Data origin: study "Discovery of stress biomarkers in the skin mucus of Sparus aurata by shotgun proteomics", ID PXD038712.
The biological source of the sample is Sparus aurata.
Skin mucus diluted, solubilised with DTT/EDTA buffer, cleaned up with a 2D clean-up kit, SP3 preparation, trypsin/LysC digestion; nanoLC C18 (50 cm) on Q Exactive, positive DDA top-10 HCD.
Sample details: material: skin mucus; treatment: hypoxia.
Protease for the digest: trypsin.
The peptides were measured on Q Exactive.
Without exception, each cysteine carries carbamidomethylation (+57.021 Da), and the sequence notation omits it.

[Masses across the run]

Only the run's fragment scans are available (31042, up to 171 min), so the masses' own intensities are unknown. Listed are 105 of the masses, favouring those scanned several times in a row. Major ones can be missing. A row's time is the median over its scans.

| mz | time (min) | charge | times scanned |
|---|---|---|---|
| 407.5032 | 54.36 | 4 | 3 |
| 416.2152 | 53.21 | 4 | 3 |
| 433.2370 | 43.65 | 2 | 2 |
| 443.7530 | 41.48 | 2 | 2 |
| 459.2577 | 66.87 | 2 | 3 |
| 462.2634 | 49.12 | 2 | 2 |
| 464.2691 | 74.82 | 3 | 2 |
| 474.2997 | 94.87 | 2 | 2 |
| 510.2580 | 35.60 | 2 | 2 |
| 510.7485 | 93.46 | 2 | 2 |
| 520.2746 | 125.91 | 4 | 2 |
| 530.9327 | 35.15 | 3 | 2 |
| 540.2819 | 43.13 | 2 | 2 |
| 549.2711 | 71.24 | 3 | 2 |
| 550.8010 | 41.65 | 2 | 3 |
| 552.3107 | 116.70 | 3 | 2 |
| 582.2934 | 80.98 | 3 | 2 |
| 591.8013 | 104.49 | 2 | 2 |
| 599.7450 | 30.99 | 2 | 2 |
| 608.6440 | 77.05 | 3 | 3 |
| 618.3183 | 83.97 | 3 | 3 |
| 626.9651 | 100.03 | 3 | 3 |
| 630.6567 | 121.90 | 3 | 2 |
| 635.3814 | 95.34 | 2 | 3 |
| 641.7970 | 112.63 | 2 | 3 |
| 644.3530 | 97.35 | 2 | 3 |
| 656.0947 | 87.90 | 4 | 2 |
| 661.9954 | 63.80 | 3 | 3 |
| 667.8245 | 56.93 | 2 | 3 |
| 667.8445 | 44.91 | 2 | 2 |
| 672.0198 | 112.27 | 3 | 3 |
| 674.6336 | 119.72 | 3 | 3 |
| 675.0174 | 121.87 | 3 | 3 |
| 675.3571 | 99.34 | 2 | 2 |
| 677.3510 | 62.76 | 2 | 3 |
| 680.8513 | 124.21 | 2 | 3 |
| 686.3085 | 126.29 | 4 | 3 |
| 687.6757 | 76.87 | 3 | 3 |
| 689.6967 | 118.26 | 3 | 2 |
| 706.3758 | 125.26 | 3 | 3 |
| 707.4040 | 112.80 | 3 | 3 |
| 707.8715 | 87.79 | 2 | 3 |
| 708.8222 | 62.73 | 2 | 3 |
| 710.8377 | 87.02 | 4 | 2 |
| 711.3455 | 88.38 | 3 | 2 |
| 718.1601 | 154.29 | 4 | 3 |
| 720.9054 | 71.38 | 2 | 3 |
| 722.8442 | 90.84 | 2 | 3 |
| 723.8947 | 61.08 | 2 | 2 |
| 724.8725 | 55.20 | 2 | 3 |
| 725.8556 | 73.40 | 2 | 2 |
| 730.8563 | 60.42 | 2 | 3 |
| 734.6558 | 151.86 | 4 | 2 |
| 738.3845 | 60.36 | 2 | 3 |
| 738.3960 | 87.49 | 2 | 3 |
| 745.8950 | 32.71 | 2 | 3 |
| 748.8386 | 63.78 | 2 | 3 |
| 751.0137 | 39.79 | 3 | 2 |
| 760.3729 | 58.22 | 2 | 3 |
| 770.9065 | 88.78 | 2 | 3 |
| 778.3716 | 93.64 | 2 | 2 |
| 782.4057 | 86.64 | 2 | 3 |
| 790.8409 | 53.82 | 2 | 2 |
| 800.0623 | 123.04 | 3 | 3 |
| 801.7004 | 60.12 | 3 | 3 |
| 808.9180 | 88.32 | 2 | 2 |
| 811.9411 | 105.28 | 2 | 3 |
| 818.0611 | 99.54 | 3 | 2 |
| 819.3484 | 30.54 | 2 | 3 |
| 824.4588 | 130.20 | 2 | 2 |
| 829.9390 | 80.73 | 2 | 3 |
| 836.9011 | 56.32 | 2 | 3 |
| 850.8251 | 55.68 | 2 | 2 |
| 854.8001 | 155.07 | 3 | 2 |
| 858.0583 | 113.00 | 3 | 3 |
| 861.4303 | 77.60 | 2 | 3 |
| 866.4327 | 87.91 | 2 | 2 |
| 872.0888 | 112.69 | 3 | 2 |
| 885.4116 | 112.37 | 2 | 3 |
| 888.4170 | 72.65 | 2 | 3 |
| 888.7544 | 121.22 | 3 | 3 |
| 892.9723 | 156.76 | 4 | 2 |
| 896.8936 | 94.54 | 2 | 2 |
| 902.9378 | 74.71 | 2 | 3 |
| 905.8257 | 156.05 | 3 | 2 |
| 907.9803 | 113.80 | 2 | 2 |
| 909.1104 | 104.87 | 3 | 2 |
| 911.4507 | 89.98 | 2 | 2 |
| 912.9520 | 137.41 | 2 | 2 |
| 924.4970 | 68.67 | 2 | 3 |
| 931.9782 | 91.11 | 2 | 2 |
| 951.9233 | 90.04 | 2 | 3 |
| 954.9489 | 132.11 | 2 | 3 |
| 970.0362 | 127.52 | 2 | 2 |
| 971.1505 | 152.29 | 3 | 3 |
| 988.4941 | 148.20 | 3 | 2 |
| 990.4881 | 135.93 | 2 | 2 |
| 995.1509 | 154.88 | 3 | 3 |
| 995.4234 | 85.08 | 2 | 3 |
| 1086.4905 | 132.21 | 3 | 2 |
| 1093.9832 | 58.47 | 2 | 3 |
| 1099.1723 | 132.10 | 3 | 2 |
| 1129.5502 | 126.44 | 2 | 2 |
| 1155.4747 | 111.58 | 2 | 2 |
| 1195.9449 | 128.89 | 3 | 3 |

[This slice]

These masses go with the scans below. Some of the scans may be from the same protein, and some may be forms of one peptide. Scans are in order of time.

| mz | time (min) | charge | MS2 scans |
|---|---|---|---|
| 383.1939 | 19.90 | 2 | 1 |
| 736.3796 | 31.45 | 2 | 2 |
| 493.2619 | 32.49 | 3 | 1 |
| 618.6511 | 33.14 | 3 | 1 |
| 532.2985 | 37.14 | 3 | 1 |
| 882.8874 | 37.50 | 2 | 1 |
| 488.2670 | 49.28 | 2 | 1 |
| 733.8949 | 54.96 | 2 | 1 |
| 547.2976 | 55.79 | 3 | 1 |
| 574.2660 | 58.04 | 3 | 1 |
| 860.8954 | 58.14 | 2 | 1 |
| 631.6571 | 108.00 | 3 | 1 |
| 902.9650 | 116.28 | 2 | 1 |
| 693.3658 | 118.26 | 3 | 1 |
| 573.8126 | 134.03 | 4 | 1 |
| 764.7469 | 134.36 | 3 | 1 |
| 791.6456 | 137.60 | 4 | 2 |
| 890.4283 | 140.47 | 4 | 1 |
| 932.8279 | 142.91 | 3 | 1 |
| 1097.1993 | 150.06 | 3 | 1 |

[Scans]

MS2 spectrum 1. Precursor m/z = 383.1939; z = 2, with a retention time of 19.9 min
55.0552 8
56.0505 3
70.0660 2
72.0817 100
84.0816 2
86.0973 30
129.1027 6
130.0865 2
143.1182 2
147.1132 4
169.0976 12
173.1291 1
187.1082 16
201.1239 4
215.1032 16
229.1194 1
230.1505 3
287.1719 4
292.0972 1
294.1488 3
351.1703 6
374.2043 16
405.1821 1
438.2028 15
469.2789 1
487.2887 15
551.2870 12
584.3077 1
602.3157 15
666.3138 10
Peak labels:
* 147.1132 = y1
* 294.1488 = y2
* 351.1703 = y3
* 438.2028 = y4
* 551.2870 = y5
* 666.3138 = y6
* 215.1032 = b2
* 129.1027 = y1-H2O
* 130.0865 = y1-NH3
* 230.1505 = y2-CH4SO
* 287.1719 = y3-CH4SO
* 374.2043 = y4-CH4SO
* 487.2887 = y5-CH4SO
* 602.3157 = y6-CH4SO
* 187.1082 = a2
* 173.1291 = IS-CO internal
* 201.1239 = IS internal
* 229.1194 = DI internal
* 292.0972 = SGM[+15.9949] internal
* 405.1821 = ISGM[+15.9949] internal
* 72.0817 = immonium V
* 84.0816 = immonium K-NH3
* 86.0973 = immonium L/I
ID: VDISGM[+15.9949]K (very high, 99%)
Protein: Large ribosomal subunit protein eL6 (RPL6, A0A671YLF6)

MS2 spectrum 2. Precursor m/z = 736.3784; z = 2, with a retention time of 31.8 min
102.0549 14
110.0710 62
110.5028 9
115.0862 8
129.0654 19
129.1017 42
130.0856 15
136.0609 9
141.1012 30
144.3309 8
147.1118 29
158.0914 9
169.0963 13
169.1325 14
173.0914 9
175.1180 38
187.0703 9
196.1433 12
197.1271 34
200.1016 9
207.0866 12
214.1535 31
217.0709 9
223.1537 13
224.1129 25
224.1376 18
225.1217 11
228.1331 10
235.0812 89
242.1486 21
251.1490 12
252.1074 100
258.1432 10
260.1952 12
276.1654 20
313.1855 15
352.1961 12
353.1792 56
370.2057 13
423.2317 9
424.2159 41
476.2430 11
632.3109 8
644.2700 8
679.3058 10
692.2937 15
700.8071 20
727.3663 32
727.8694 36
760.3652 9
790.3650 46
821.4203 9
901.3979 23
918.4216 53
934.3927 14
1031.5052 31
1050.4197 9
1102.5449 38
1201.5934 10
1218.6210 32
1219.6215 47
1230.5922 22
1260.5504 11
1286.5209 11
Peak labels:
* 175.1180 = y1
* 276.1654 = y2
* 476.2430 = y4
* 790.3650 = y7
* 918.4216 = y8
* 1031.5052 = y9
* 1102.5449 = y10
* 1230.5922 = y11
* 242.1486 = b2
* 370.2057 = b3
* 158.0914 = y1-NH3
* 901.3979 = y8-NH3
* 224.1376 = b2-H2O
* 225.1217 = b2-NH3
* 352.1961 = b3-H2O
* 353.1792 = b3-NH3
* 423.2317 = b4-H2O
* 424.2159 = b4-NH3
* 214.1535 = a2
* 727.3663 = parent-H2O^2
* 313.1855 = LQA internal
* 102.0549 = immonium E
* 727.8694 = parent-H2O^2 iso1
ID: QLQAIQGQEAETR (very high, 99%)
Protein: Rab GTPase-binding effector protein 1 (RABEP1, A0A671VKN7)

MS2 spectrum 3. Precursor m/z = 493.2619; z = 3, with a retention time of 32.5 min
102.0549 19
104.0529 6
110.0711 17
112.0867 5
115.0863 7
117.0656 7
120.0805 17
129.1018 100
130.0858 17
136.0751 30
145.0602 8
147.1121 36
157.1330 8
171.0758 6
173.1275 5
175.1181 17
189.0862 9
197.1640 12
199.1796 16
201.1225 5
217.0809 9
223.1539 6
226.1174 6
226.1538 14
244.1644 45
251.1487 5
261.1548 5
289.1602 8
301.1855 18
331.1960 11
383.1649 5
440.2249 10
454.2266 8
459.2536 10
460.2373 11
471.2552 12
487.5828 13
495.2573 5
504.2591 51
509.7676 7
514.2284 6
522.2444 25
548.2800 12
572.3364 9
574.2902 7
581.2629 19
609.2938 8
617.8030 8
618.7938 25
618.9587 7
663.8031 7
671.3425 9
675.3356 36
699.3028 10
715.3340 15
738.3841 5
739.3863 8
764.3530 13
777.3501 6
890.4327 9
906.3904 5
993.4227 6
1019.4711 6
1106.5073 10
Peak labels:
* 147.1121 = y1
* 244.1644 = y2
* 331.1960 = y3
* 460.2373 = y4
* 504.2591 = y8^2
* 618.7938 = y10^2
* 675.3356 = y11^2
* 471.2552 = b4
* 509.7676 = b8^2
* 574.2902 = b9^2
* 617.8030 = b10^2
* 129.1018 = y1-H2O
* 130.0858 = y1-NH3
* 226.1538 = y2-H2O
* 495.2573 = y8-H2O^2
* 454.2266 = b4-NH3
* 609.2938 = b10-NH3^2
* 487.5828 = parent-NH3^3
* 739.3863 = parent^2
* 548.2800 = DYRL internal
* 102.0549 = immonium E
* 112.0867 = immonium R-NH3
* 136.0751 = immonium Y
ID: KLNDYRLDESPK (very high, 99%)
Protein: Ubiquitin-like modifier-activating enzyme ATG7 (ATG7, A0A671W3V5)

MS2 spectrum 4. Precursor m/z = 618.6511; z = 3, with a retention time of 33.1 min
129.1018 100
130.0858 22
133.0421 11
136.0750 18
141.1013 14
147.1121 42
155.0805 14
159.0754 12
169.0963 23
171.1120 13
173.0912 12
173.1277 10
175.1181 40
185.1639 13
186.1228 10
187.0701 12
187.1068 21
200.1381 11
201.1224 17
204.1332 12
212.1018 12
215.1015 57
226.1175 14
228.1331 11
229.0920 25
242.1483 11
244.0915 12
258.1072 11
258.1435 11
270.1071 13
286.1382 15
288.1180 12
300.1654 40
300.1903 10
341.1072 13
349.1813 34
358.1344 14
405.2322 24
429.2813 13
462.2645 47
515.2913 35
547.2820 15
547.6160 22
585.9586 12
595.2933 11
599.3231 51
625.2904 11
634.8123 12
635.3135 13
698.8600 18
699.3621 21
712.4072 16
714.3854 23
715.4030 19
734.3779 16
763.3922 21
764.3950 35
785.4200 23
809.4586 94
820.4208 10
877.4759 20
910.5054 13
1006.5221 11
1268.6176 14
Peak labels:
* 175.1181 = y1
* 349.1813 = y3
* 462.2645 = y4
* 599.3231 = y5
* 300.1654 = y5^2
* 712.4072 = y6
* 809.4586 = y7
* 405.2322 = y7^2
* 910.5054 = y8
* 1268.6176 = y11
* 634.8123 = y11^2
* 698.8600 = y12^2
* 734.3779 = y13^2
* 820.4208 = y15^2
* 547.2820 = y15^3
* 215.1015 = b2
* 286.1382 = b3
* 187.1068 = a2
* 258.1435 = a3
* 270.1071 = DAT-H2O internal
* 288.1180 = DAT internal
* 547.6160 = y15^3 iso1
* 635.3135 = y11^2 iso1
* 699.3621 = y12^2 iso1
ID: VDATAKDDQTPLHISSR (very high, 99%)
Protein: Ankyrin 3 (ANK3, A0A671XW42)

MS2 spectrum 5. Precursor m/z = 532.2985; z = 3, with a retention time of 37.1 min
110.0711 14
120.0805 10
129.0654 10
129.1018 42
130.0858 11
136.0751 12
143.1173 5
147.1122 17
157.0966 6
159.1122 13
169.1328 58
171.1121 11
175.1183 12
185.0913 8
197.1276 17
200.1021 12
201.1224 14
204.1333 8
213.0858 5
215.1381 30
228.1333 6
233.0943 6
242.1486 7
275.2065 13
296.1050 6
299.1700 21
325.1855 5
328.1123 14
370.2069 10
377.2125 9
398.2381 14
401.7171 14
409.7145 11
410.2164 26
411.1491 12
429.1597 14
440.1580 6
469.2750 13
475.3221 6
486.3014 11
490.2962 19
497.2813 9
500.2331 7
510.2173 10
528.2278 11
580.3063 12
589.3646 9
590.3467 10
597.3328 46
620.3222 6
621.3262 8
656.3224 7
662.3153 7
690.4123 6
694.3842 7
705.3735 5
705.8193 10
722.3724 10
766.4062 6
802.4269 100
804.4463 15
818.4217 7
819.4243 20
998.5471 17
Peak labels:
* 147.1122 = y1
* 275.2065 = y2
* 475.3221 = y4
* 590.3467 = y5
* 705.3735 = y6
* 802.4269 = y7
* 401.7171 = y7^2
* 998.5471 = y9
* 157.0966 = b2
* 398.2381 = b4
* 469.2750 = b5
* 597.3328 = b6
* 694.3842 = b7
* 130.0858 = y1-NH3
* 580.3063 = b6-NH3
* 129.1018 = a2
* 299.1700 = GLQ internal
* 325.1855 = QPV internal
* 328.1123 = PDD internal
* 370.2069 = GLQA internal
* 429.1597 = PDDT internal
* 528.2278 = PDDTV internal
* 656.3224 = PDDTVK internal
ID: VGLQAQPVPDDTVKK (very high, 99%)
Protein: Ankyrin 3 (ANK3, A0A671XW42)

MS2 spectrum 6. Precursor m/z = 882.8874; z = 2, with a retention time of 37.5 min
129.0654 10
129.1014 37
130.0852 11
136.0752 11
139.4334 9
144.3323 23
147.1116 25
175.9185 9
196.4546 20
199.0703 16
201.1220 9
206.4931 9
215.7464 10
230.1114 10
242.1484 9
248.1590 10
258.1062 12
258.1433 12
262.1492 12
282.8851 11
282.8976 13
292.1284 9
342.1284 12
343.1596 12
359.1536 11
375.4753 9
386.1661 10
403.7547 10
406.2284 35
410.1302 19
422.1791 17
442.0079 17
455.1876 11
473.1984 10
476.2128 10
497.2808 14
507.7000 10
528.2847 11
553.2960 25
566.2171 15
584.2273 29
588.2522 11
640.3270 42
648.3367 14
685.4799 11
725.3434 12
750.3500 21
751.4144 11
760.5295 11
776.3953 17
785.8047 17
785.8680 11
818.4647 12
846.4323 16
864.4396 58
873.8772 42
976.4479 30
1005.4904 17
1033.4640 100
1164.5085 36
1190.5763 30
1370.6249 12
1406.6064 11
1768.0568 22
Peak labels:
* 262.1492 = y2
* 422.1791 = y3
* 750.3500 = y7
* 976.4479 = y9
* 1033.4640 = y10
* 1164.5085 = y11
* 1406.6064 = y13
* 258.1062 = b2
* 359.1536 = b3
* 473.1984 = b4
* 342.1284 = b3-NH3
* 455.1876 = b4-H2O
* 584.2273 = b5-NH3
* 230.1114 = a2
* 873.8772 = parent-H2O^2
ID: QETNQMGPEGGTLCSR (very high, 99%)
Protein: Ankyrin 3 (ANK3, A0A671XW42)

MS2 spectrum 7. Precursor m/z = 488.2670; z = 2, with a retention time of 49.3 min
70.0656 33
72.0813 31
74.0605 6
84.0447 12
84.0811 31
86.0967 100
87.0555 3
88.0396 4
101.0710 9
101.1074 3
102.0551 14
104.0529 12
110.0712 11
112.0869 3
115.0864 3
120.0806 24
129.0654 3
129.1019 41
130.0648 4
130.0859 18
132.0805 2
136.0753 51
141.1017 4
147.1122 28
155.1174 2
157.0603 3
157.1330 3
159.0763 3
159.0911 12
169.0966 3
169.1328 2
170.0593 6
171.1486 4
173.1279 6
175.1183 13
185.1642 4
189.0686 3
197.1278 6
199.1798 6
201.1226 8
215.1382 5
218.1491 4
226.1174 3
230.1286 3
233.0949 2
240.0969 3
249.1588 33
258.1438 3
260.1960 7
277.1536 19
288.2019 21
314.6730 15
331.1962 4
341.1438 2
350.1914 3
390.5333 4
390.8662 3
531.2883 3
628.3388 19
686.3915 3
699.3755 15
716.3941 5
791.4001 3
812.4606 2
Peak labels:
* 175.1183 = y1
* 288.2019 = y2
* 531.2883 = y4
* 628.3388 = y5
* 314.6730 = y5^2
* 699.3755 = y6
* 350.1914 = y6^2
* 812.4606 = y7
* 277.1536 = b2
* 249.1588 = a2
* 141.1017 = AP-CO internal
* 169.0966 = AP internal
* 226.1174 = PQ internal
* 341.1438 = PQD internal
* 70.0656 = immonium P
* 84.0447 = immonium Q-NH3
* 86.0967 = immonium L/I
* 88.0396 = immonium D
* 101.0710 = immonium Q
* 112.0869 = immonium R-NH3
* 136.0753 = immonium Y
ID: YLAPQDLR (very high, 99%)
Protein: Ankyrin 3 (ANK3, A0A671XW42)

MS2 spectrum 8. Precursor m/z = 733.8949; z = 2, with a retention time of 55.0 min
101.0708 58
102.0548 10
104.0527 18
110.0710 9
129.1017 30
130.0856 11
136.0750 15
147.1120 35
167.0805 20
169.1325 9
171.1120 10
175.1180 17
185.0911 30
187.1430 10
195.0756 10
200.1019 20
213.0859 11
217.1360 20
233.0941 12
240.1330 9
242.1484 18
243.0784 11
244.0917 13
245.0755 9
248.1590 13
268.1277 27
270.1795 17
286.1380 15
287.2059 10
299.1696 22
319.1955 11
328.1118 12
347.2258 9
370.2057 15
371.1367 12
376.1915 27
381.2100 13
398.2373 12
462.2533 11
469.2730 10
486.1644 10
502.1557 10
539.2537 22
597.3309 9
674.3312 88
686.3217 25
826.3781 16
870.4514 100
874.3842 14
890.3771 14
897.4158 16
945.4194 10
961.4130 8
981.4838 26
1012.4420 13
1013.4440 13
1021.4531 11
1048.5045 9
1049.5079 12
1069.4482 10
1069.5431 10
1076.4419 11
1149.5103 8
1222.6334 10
Against scan 5, this peptide measures about 128.10 Da lighter. Shared peaks include that scan's b4, b5, b6 and y1. Moved by the same mass: scan 5's y4 to 347.2258 (y3 here), y5 to 462.2533 (y4 here), y7 to 674.3312 (y6 here), y9 to 870.4514 (y8 here).
Peak labels:
* 147.1120 = y1
* 347.2258 = y3
* 462.2533 = y4
* 674.3312 = y6
* 870.4514 = y8
* 1069.5431 = y10
* 270.1795 = b3
* 398.2373 = b4
* 469.2730 = b5
* 597.3309 = b6
* 130.0856 = y1-NH3
* 981.4838 = y9-NH3
* 381.2100 = b4-NH3
* 129.1017 = a2
* 299.1696 = GLQ internal
* 328.1118 = PDD internal
* 370.2057 = GLQA internal
* 101.0708 = immonium Q
ID: VGLQAQPVPDDTVK (very high, 99%)
Protein: Ankyrin 3 (ANK3, A0A671XW42)
Probably co-isolated: EMQDAGM[+15.9949]FYSNR [z=2] - y1 175.1180, y3 376.1915, y4 539.2537, y5 686.3217, y7 890.3771, y8 961.4130, y9 1076.4419

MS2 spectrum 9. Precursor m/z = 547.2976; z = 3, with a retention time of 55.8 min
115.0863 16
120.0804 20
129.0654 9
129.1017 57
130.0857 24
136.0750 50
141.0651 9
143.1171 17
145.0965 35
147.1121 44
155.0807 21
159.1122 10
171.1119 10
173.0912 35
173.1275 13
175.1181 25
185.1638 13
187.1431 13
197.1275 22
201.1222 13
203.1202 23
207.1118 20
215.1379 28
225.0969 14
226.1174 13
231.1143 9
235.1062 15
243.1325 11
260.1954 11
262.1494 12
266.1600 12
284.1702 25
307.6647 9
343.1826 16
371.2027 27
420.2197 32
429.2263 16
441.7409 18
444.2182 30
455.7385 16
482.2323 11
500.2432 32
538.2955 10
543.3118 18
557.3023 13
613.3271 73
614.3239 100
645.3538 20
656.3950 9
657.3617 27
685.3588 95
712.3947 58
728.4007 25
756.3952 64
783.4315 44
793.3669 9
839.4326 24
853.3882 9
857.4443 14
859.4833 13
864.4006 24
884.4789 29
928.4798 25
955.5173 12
Peak labels:
* 147.1121 = y1
* 284.1702 = y2
* 371.2027 = y3
* 500.2432 = y4
* 613.3271 = y5
* 712.3947 = y6
* 783.4315 = y7
* 884.4789 = y8
* 955.5173 = y9
* 444.2182 = b4
* 557.3023 = b5
* 614.3239 = b6
* 307.6647 = b6^2
* 685.3588 = b7
* 343.1826 = b7^2
* 756.3952 = b8
* 857.4443 = b9
* 429.2263 = b9^2
* 928.4798 = b10
* 129.1017 = y1-H2O
* 130.0857 = y1-NH3
* 266.1600 = y2-H2O
* 482.2323 = y4-H2O
* 839.4326 = b9-H2O
* 420.2197 = b9-H2O^2
* 455.7385 = b10-H2O^2
* 657.3617 = a7
* 728.4007 = a8
* 129.0654 = GA internal
* 143.1171 = LG-CO internal
* 145.0965 = AT-CO internal
* 155.0807 = AT-H2O internal
* 171.1119 = LG internal
* 173.0912 = AT internal
* 215.1379 = EL-CO internal
* 225.0969 = SH internal
* 243.1325 = EL internal
ID: RASELGAATAVIESHK (very high, 99%)
Protein: Glutathione reductase (GSR, A0A671XW88)

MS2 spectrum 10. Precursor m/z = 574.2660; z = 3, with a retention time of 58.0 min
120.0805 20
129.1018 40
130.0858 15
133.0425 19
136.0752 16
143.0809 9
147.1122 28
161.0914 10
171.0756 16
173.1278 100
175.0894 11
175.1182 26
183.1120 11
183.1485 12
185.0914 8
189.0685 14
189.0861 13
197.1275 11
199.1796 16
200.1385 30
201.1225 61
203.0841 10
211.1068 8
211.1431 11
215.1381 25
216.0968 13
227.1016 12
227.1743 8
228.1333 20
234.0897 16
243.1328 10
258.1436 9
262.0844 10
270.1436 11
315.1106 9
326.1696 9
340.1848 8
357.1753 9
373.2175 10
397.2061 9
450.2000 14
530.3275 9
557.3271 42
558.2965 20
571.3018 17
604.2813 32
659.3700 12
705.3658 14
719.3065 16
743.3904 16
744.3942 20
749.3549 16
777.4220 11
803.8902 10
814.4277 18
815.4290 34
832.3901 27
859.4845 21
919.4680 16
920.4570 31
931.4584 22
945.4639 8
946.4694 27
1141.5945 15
Peak labels:
* 175.1182 = y1
* 604.2813 = y4
* 719.3065 = y5
* 832.3901 = y6
* 931.4584 = y7
* 1141.5945 = y9
* 571.3018 = y9^2
* 262.0844 = b2
* 450.2000 = y3-NH3
* 315.1106 = b3-H2O
* 133.0425 = a1
* 234.0897 = a2
* 136.0752 = immonium Y
ID: CTACSPIVLDHYER (very high, 99%)
Protein: Ubiquitin-like modifier-activating enzyme ATG7 (ATG7, A0A671W3V5)

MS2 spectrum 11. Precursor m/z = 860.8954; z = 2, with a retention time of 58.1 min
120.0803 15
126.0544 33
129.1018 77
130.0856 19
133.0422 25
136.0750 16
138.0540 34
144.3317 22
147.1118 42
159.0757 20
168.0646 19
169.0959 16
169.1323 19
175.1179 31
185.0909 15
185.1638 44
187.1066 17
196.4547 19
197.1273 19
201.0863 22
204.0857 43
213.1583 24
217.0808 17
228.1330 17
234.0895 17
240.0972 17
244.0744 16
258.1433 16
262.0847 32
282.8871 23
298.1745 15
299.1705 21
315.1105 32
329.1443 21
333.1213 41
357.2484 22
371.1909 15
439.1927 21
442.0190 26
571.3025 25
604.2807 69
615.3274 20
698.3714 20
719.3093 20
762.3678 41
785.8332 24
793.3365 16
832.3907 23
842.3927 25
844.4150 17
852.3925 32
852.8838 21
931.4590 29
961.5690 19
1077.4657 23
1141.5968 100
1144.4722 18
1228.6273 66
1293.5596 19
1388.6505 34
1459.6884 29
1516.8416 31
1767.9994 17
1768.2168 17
The same neutral mass as scan 10, at another charge and at about the same time. The peaks in common include scan 10's b2, y1, y4, y5, y6, y7, y9 and y9^2.
Peak labels:
* 175.1179 = y1
* 604.2807 = y4
* 719.3093 = y5
* 832.3907 = y6
* 931.4590 = y7
* 1141.5968 = y9
* 571.3025 = y9^2
* 1228.6273 = y10
* 1388.6505 = y11
* 1459.6884 = y12
* 262.0847 = b2
* 333.1213 = b3
* 244.0744 = b2-H2O
* 315.1105 = b3-H2O
* 133.0422 = a1
* 234.0895 = a2
* 298.1745 = SPI internal
* 136.0750 = immonium Y
ID: CTACSPIVLDHYER (very high, 99%)
Protein: Ubiquitin-like modifier-activating enzyme ATG7 (ATG7, A0A671W3V5)

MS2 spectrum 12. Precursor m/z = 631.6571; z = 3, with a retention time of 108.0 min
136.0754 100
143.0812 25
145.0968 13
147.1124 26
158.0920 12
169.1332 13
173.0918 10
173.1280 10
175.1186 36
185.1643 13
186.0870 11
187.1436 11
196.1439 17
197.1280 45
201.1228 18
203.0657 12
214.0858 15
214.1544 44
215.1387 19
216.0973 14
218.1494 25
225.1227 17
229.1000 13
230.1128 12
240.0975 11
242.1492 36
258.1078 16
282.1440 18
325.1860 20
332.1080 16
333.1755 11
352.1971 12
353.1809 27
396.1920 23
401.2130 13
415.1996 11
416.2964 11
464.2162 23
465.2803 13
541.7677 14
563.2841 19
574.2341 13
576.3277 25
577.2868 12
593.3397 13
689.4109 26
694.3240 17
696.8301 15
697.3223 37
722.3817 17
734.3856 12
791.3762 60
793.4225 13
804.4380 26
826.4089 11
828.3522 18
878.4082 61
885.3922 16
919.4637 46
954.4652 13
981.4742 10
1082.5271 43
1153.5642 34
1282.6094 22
Peak labels:
* 175.1186 = y1
* 416.2964 = y3
* 576.3277 = y4
* 689.4109 = y5
* 804.4380 = y6
* 919.4637 = y7
* 1082.5271 = y8
* 541.7677 = y8^2
* 1153.5642 = y9
* 577.2868 = y9^2
* 1282.6094 = y10
* 826.4089 = y14^2
* 242.1492 = b2
* 158.0920 = y1-NH3
* 696.8301 = y11-H2O^2
* 697.3223 = y11-NH3^2
* 225.1227 = b2-NH3
* 282.1440 = b3-NH3
* 352.1971 = b4-H2O
* 353.1809 = b4-NH3
* 465.2803 = b5-H2O
* 593.3397 = b6-H2O
* 722.3817 = b7-H2O
* 793.4225 = b8-H2O
* 214.1544 = a2
* 230.1128 = QE-CO internal
* 240.0975 = QE-H2O internal
* 258.1078 = QE internal
* 136.0754 = immonium Y
ID: QIGALQEAYDDLCIKR (very high, 99%)
Protein: Ubiquitin-like modifier-activating enzyme ATG7 (ATG7, A0A671W3V5)

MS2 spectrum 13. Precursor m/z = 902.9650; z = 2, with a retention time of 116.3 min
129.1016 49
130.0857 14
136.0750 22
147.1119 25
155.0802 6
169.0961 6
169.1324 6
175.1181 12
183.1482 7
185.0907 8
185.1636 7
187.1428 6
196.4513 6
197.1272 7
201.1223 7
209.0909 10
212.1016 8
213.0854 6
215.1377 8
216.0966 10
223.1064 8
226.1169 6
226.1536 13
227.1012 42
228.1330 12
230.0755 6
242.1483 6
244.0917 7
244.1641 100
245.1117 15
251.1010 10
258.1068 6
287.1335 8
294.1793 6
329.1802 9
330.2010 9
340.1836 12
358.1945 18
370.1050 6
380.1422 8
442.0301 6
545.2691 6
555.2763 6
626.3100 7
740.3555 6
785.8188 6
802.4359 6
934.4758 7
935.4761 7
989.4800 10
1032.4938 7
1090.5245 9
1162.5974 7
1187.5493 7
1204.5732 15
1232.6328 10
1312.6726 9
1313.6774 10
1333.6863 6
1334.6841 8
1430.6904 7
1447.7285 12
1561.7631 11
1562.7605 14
Peak labels:
* 147.1119 = y1
* 244.1641 = y2
* 545.2691 = y4
* 934.4758 = y7
* 1232.6328 = y10
* 1333.6863 = y11
* 1447.7285 = y12
* 245.1117 = b2
* 358.1945 = b3
* 1561.7631 = b13
* 129.1016 = y1-H2O
* 130.0857 = y1-NH3
* 226.1536 = y2-H2O
* 1430.6904 = y12-NH3
* 227.1012 = b2-H2O
* 340.1836 = b3-H2O
* 555.2763 = b5-H2O
* 626.3100 = b6-H2O
* 740.3555 = b7-H2O
* 330.2010 = a3
* 185.0907 = DP-CO internal
* 187.1428 = TI-CO internal
* 197.1272 = TI-H2O internal
* 213.0854 = DP internal
* 215.1377 = TI internal
* 216.0966 = NT internal
* 228.1330 = IN internal
* 287.1335 = NTA internal
* 329.1802 = TIN internal
* 935.4761 = y7 iso1
* 1334.6841 = y11 iso1
* 1562.7605 = b13 iso1
ID: [+42.0106]-TTINTANINFKWDPK (very high, 99%)
Protein: Catenin alpha-1 (ctnna1, A0A671TZE5)

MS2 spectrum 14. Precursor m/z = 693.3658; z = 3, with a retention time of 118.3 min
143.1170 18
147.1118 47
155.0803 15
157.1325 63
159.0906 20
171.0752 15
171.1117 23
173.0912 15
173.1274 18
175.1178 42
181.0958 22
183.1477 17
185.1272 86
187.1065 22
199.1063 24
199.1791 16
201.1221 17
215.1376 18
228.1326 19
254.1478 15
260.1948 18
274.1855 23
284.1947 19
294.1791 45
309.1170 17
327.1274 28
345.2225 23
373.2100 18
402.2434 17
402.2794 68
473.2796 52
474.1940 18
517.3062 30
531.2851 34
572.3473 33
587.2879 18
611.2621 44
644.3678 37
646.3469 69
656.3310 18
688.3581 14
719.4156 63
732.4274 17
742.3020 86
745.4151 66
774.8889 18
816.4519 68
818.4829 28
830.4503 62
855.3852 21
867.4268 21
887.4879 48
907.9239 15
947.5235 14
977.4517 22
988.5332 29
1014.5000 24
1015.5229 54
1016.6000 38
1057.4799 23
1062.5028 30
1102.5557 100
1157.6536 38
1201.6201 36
Peak labels:
* 147.1118 = y1
* 402.2794 = y3
* 517.3062 = y4
* 646.3469 = y5
* 745.4151 = y6
* 373.2100 = y6^2
* 816.4519 = y7
* 887.4879 = y8
* 988.5332 = y9
* 977.4517 = b8
* 327.1274 = b3-H2O
* 474.1940 = b4-H2O
ID: ESQFLKDELTAAVEDVRK (very high, 99%)
Protein: Catenin alpha-1 (ctnna1, A0A671TZE5)

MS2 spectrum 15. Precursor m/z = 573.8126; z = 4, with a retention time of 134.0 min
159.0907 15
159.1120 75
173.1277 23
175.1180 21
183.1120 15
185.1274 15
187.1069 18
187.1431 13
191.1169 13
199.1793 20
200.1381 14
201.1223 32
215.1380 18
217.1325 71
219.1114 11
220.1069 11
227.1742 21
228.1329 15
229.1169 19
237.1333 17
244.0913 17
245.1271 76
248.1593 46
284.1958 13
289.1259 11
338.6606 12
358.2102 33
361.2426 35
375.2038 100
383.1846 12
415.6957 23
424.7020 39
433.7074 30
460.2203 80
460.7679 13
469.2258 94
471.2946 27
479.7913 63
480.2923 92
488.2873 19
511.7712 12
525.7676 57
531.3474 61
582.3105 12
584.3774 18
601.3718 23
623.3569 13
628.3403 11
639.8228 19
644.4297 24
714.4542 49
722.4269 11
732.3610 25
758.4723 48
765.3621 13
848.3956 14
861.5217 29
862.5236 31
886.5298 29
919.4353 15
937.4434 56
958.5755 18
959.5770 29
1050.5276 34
Peak labels:
* 248.1593 = y2
* 361.2426 = y3
* 531.3474 = y5
* 644.4297 = y6
* 758.4723 = y7
* 886.5298 = y9
* 765.3621 = b7
* 383.1846 = b7^2
* 433.7074 = b8^2
* 937.4434 = b9
* 469.2258 = b9^2
* 1050.5276 = b10
* 525.7676 = b10^2
* 582.3105 = b11^2
* 639.8228 = b12^2
* 732.3610 = b14^2
* 289.1259 = b5-H2O^2
* 338.6606 = b6-H2O^2
* 848.3956 = b8-H2O
* 424.7020 = b8-H2O^2
* 919.4353 = b9-H2O
* 460.2203 = b9-H2O^2
* 284.1958 = LGI internal
ID: EGHRDVATALLDQGANLGIITK (very high, 99%)
Protein: Ankyrin 3 (ANK3, A0A671XW42)
Probably co-isolated: SVPFIIIPMK [z=2] - b2 187.1069, y3 375.2038, y4 488.2873, y5 601.3718, y6 714.4542, y7 861.5217, y8 958.5755

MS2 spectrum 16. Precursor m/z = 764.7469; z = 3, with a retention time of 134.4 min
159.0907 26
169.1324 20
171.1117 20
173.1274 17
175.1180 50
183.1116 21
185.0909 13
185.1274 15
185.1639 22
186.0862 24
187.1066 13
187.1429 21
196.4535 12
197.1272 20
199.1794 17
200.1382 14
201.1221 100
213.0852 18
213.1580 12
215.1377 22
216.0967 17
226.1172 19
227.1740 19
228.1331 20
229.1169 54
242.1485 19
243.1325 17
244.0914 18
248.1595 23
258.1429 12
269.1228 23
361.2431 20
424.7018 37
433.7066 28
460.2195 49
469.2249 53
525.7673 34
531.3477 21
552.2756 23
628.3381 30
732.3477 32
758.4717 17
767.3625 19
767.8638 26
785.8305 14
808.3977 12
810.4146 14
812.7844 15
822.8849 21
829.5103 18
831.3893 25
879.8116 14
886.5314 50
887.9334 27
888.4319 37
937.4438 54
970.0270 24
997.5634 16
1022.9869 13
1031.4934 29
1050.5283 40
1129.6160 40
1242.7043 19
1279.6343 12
Same neutral mass as scan 15, at another charge and at about the same time. The peaks in common include scan 15's b9^2, b10, b10^2, y2, y3, y5, y7 and y9.
Peak labels:
* 248.1595 = y2
* 361.2431 = y3
* 531.3477 = y5
* 758.4717 = y7
* 829.5103 = y8
* 886.5314 = y9
* 1129.6160 = y11
* 1242.7043 = y12
* 433.7066 = b8^2
* 937.4438 = b9
* 469.2249 = b9^2
* 1050.5283 = b10
* 525.7673 = b10^2
* 997.5634 = y10-NH3
* 424.7018 = b8-H2O^2
* 460.2195 = b9-H2O^2
ID: EGHRDVATALLDQGANLGIITK (high, 90%)
Protein: Ankyrin 3 (ANK3, A0A671XW42)

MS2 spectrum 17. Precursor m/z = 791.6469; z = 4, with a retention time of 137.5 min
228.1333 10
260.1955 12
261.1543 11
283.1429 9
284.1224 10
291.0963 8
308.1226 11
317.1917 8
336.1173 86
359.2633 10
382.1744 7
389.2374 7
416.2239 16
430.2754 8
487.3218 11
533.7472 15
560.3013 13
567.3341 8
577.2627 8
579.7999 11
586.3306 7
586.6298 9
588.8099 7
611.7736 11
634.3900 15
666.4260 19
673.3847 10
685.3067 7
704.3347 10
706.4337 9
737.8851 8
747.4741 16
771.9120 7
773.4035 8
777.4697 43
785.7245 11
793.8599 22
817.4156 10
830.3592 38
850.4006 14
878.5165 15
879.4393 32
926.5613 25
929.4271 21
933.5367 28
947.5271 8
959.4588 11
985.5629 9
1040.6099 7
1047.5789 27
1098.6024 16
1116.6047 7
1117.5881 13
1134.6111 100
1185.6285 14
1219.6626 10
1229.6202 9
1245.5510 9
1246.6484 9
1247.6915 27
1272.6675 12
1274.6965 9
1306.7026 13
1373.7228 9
Peak labels:
* 317.1917 = y3
* 430.2754 = y4
* 567.3341 = y5
* 777.4697 = y7
* 389.2374 = y7^2
* 878.5165 = y8
* 1098.6024 = y10
* 1185.6285 = y11
* 1272.6675 = y12
* 1373.7228 = y13
* 737.8851 = y14^2
* 773.4035 = y15^2
* 879.4393 = y17^2
* 586.6298 = y17^3
* 959.4588 = y18^2
* 947.5271 = b8
* 1246.6484 = b12
* 704.3347 = b6-NH3
* 817.4156 = b7-NH3
* 579.7999 = b11-NH3^2
* 1229.6202 = b12-NH3
* 284.1224 = PDA internal
* 308.1226 = SGY internal
ID: QDIVHQLLGNGACPDATTSSGYTPLHLAAR (high, 90%)
Protein: Ankyrin 3 (ANK3, A0A671XW42)

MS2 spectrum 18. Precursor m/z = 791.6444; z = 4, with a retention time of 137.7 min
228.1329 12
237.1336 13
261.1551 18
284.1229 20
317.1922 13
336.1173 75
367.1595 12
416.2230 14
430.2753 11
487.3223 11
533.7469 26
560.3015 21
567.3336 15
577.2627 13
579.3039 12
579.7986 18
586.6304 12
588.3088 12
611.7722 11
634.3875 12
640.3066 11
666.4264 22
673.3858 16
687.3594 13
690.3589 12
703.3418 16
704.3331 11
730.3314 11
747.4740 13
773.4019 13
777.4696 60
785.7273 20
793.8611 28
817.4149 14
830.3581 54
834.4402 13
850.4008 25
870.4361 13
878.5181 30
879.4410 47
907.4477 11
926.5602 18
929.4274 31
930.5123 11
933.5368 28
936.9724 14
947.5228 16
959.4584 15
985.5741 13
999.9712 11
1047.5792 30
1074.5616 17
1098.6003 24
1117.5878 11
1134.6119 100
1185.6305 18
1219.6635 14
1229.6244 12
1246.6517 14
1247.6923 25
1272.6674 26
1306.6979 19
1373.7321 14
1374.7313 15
Same precursor as scan 17 and at about the same time. Recurring here: scan 17's y8, y10, y11, y12, y15^2, y17^2, y17^3 and y18^2.
Peak labels:
* 317.1922 = y3
* 430.2753 = y4
* 567.3336 = y5
* 777.4696 = y7
* 878.5181 = y8
* 1098.6003 = y10
* 1185.6305 = y11
* 1272.6674 = y12
* 687.3594 = y13^2
* 773.4019 = y15^2
* 879.4410 = y17^2
* 586.6304 = y17^3
* 959.4584 = y18^2
* 834.4402 = b7
* 947.5228 = b8
* 588.3088 = b11^2
* 1246.6517 = b12
* 870.4361 = y17-H2O^2
* 704.3331 = b6-NH3
* 817.4149 = b7-NH3
* 579.3039 = b11-H2O^2
* 579.7986 = b11-NH3^2
* 1229.6244 = b12-NH3
* 284.1229 = PDA internal
ID: QDIVHQLLGNGACPDATTSSGYTPLHLAAR (very high, 99%)
Protein: Ankyrin 3 (ANK3, A0A671XW42)

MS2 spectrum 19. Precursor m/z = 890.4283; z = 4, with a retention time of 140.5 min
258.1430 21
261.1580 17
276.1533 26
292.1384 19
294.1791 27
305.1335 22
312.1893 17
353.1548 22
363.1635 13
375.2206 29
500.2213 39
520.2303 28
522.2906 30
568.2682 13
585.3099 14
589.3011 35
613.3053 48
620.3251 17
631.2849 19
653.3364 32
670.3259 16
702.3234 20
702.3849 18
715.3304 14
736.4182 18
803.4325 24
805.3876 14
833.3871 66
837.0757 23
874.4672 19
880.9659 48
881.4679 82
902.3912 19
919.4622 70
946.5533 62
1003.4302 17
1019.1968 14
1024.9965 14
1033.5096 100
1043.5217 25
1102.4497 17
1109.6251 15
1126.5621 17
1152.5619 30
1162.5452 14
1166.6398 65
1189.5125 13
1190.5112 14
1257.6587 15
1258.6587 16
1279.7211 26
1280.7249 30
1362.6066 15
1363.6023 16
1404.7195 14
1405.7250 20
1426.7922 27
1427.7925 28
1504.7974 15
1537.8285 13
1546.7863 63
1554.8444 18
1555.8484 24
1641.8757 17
Peak labels:
* 589.3011 = y5
* 702.3849 = y6
* 803.4325 = y7
* 874.4672 = y8
* 1546.7863 = y14
* 919.4622 = y17^2
* 613.3053 = y17^3
* 1033.5096 = y19^2
* 261.1580 = b2
* 1162.5452 = b11
* 1024.9965 = y19-NH3^2
* 1362.6066 = b13-H2O
* 292.1384 = PGH internal
* 363.1635 = FSQ internal
* 520.2303 = PMPGH internal
* 568.2682 = PGVNAE internal
* 1363.6023 = b13-H2O iso1
ID: IFPGVNAEGYNMSIPMPGHPVNFSQATLSQAQR (high, 90%)
Protein: Ubiquitin-like modifier-activating enzyme ATG7 (ATG7, A0A671W3V5)

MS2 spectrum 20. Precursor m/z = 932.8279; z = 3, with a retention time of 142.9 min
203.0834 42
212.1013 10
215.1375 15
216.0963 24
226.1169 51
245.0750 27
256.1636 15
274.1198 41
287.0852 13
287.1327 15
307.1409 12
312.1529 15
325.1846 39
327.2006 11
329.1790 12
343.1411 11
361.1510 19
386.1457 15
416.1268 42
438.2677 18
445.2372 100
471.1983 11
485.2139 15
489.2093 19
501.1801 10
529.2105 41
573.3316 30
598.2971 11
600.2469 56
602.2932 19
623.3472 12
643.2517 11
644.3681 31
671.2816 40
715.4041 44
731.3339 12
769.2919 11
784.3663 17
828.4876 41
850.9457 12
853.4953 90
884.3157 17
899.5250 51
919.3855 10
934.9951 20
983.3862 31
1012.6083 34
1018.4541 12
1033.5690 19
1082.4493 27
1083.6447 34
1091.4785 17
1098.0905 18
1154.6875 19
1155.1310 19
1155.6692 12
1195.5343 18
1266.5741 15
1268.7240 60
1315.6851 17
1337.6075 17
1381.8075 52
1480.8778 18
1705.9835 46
Peak labels:
* 445.2372 = y4
* 573.3316 = y5
* 644.3681 = y6
* 715.4041 = y7
* 828.4876 = y8
* 899.5250 = y9
* 1012.6083 = y10
* 1083.6447 = y11
* 1154.6875 = y12
* 1268.7240 = y13
* 1381.8075 = y14
* 1480.8778 = y15
* 1705.9835 = y17
* 853.4953 = y17^2
* 1033.5690 = y20^2
* 1098.0905 = y21^2
* 203.0834 = b2
* 274.1198 = b3
* 361.1510 = b4
* 489.2093 = b5
* 602.2932 = b6
* 731.3339 = b7
* 1091.4785 = b10
* 343.1411 = b4-H2O
* 471.1983 = b5-H2O
* 212.1013 = PN internal
* 216.0963 = SQ internal
* 226.1169 = PQ internal
* 256.1636 = AAL internal
* 287.1327 = ASQ internal
* 325.1846 = PQV internal
* 327.2006 = VIN internal
* 329.1790 = SQL internal
* 386.1457 = CPQ internal
* 438.2677 = PQVI internal
* 485.2139 = CPQV internal
* 623.3472 = PQVINA internal
ID: MAASQLESLCPQVINAALALAAKPNSK (very high, 99%)
Protein: Catenin alpha-1 (ctnna1, A0A671TZE5)

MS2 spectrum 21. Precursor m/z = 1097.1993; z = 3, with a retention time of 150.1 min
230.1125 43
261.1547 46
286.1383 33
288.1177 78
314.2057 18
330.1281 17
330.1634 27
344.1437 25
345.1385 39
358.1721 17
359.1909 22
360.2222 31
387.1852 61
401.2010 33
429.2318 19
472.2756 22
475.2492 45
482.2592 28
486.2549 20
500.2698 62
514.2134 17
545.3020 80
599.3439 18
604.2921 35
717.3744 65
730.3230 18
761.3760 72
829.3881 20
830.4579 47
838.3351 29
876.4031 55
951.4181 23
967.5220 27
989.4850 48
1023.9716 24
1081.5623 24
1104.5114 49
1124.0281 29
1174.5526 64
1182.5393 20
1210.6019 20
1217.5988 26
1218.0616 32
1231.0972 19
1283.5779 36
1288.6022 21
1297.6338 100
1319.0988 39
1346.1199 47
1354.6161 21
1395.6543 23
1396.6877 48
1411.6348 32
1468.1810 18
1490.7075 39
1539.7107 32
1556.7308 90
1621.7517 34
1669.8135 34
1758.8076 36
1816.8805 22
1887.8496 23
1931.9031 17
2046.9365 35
Peak labels:
* 261.1547 = y2
* 360.2222 = y3
* 475.2492 = y4
* 604.2921 = y5
* 717.3744 = y6
* 359.1909 = y6^2
* 830.4579 = y7
* 967.5220 = y8
* 1081.5623 = y9
* 1210.6019 = y10
* 1297.6338 = y11
* 1556.7308 = y13
* 1669.8135 = y14
* 1816.8805 = y15
* 1931.9031 = y16
* 2046.9365 = y17
* 1023.9716 = y17^2
* 1124.0281 = y19^2
* 1174.5526 = y20^2
* 1231.0972 = y21^2
* 1288.6022 = y22^2
* 1346.1199 = y23^2
* 1395.6543 = y24^2
* 314.2057 = b3
* 429.2318 = b4
* 500.2698 = b5
* 829.3881 = b8
* 1539.7107 = y13-NH3
* 482.2592 = b5-H2O
* 472.2756 = a5
* 286.1383 = DAV internal
* 288.1177 = TDA internal
* 330.1281 = VDD internal
* 330.1634 = LTD internal
* 344.1437 = DDI internal
* 387.1852 = TDAV internal
* 401.2010 = LTDA internal
ID: VLTDAVDDITSIDDFLCVSENHILEDVNK (very high, 99%)
Protein: Catenin alpha-1 (ctnna1, A0A671TZE5)

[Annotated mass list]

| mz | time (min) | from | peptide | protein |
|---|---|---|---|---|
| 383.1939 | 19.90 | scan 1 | VDISGM[+15.9949]K | RPL6 |
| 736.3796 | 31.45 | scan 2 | QLQAIQGQEAETR | RABEP1 |
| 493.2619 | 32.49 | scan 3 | KLNDYRLDESPK | ATG7 |
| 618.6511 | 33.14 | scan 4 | VDATAKDDQTPLHISSR | ANK3 |
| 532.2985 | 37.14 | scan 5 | VGLQAQPVPDDTVKK | ANK3 |
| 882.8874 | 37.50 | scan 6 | QETNQMGPEGGTLCSR | ANK3 |
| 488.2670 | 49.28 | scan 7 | YLAPQDLR | ANK3 |
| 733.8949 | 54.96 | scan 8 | VGLQAQPVPDDTVK | ANK3 |
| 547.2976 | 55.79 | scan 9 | RASELGAATAVIESHK | GSR |
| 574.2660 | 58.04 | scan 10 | CTACSPIVLDHYER | ATG7 |
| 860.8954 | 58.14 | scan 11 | CTACSPIVLDHYER | ATG7 |
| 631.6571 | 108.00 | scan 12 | QIGALQEAYDDLCIKR | ATG7 |
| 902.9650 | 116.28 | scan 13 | [+42.0106]-TTINTANINFKWDPK | ctnna1 |
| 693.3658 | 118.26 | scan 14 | ESQFLKDELTAAVEDVRK | ctnna1 |
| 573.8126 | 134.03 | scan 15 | EGHRDVATALLDQGANLGIITK | ANK3 |
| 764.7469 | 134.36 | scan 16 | EGHRDVATALLDQGANLGIITK | ANK3 |
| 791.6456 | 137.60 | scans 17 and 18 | QDIVHQLLGNGACPDATTSSGYTPLHLAAR | ANK3 |
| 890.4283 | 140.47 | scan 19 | IFPGVNAEGYNMSIPMPGHPVNFSQATLSQAQR | ATG7 |
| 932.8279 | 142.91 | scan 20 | MAASQLESLCPQVINAALALAAKPNSK | ctnna1 |
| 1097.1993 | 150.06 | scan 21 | VLTDAVDDITSIDDFLCVSENHILEDVNK | ctnna1 |

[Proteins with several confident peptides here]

- Scans 3, 10, 11, 12 and 19: 4 peptides of Ubiquitin-like modifier-activating enzyme ATG7 (ATG7, A0A671W3V5). These scans cover residues 38-49, 180-195, 427-459 and 663-676 of its 720 residues.
- Scans 4, 5, 6, 7, 8, 15, 16, 17 and 18: 7 peptides of Ankyrin 3 (ANK3, A0A671XW42). These scans cover residues 402-418, 422-473, 777-784, 1035-1050 and 1070-1084 of its 1521 residues.
- Scans 13, 14, 20 and 21: 4 peptides of Catenin alpha-1 (ctnna1, A0A671TZE5). These scans cover residues 70-84, 150-167, 520-546 and 565-593 of its 975 residues.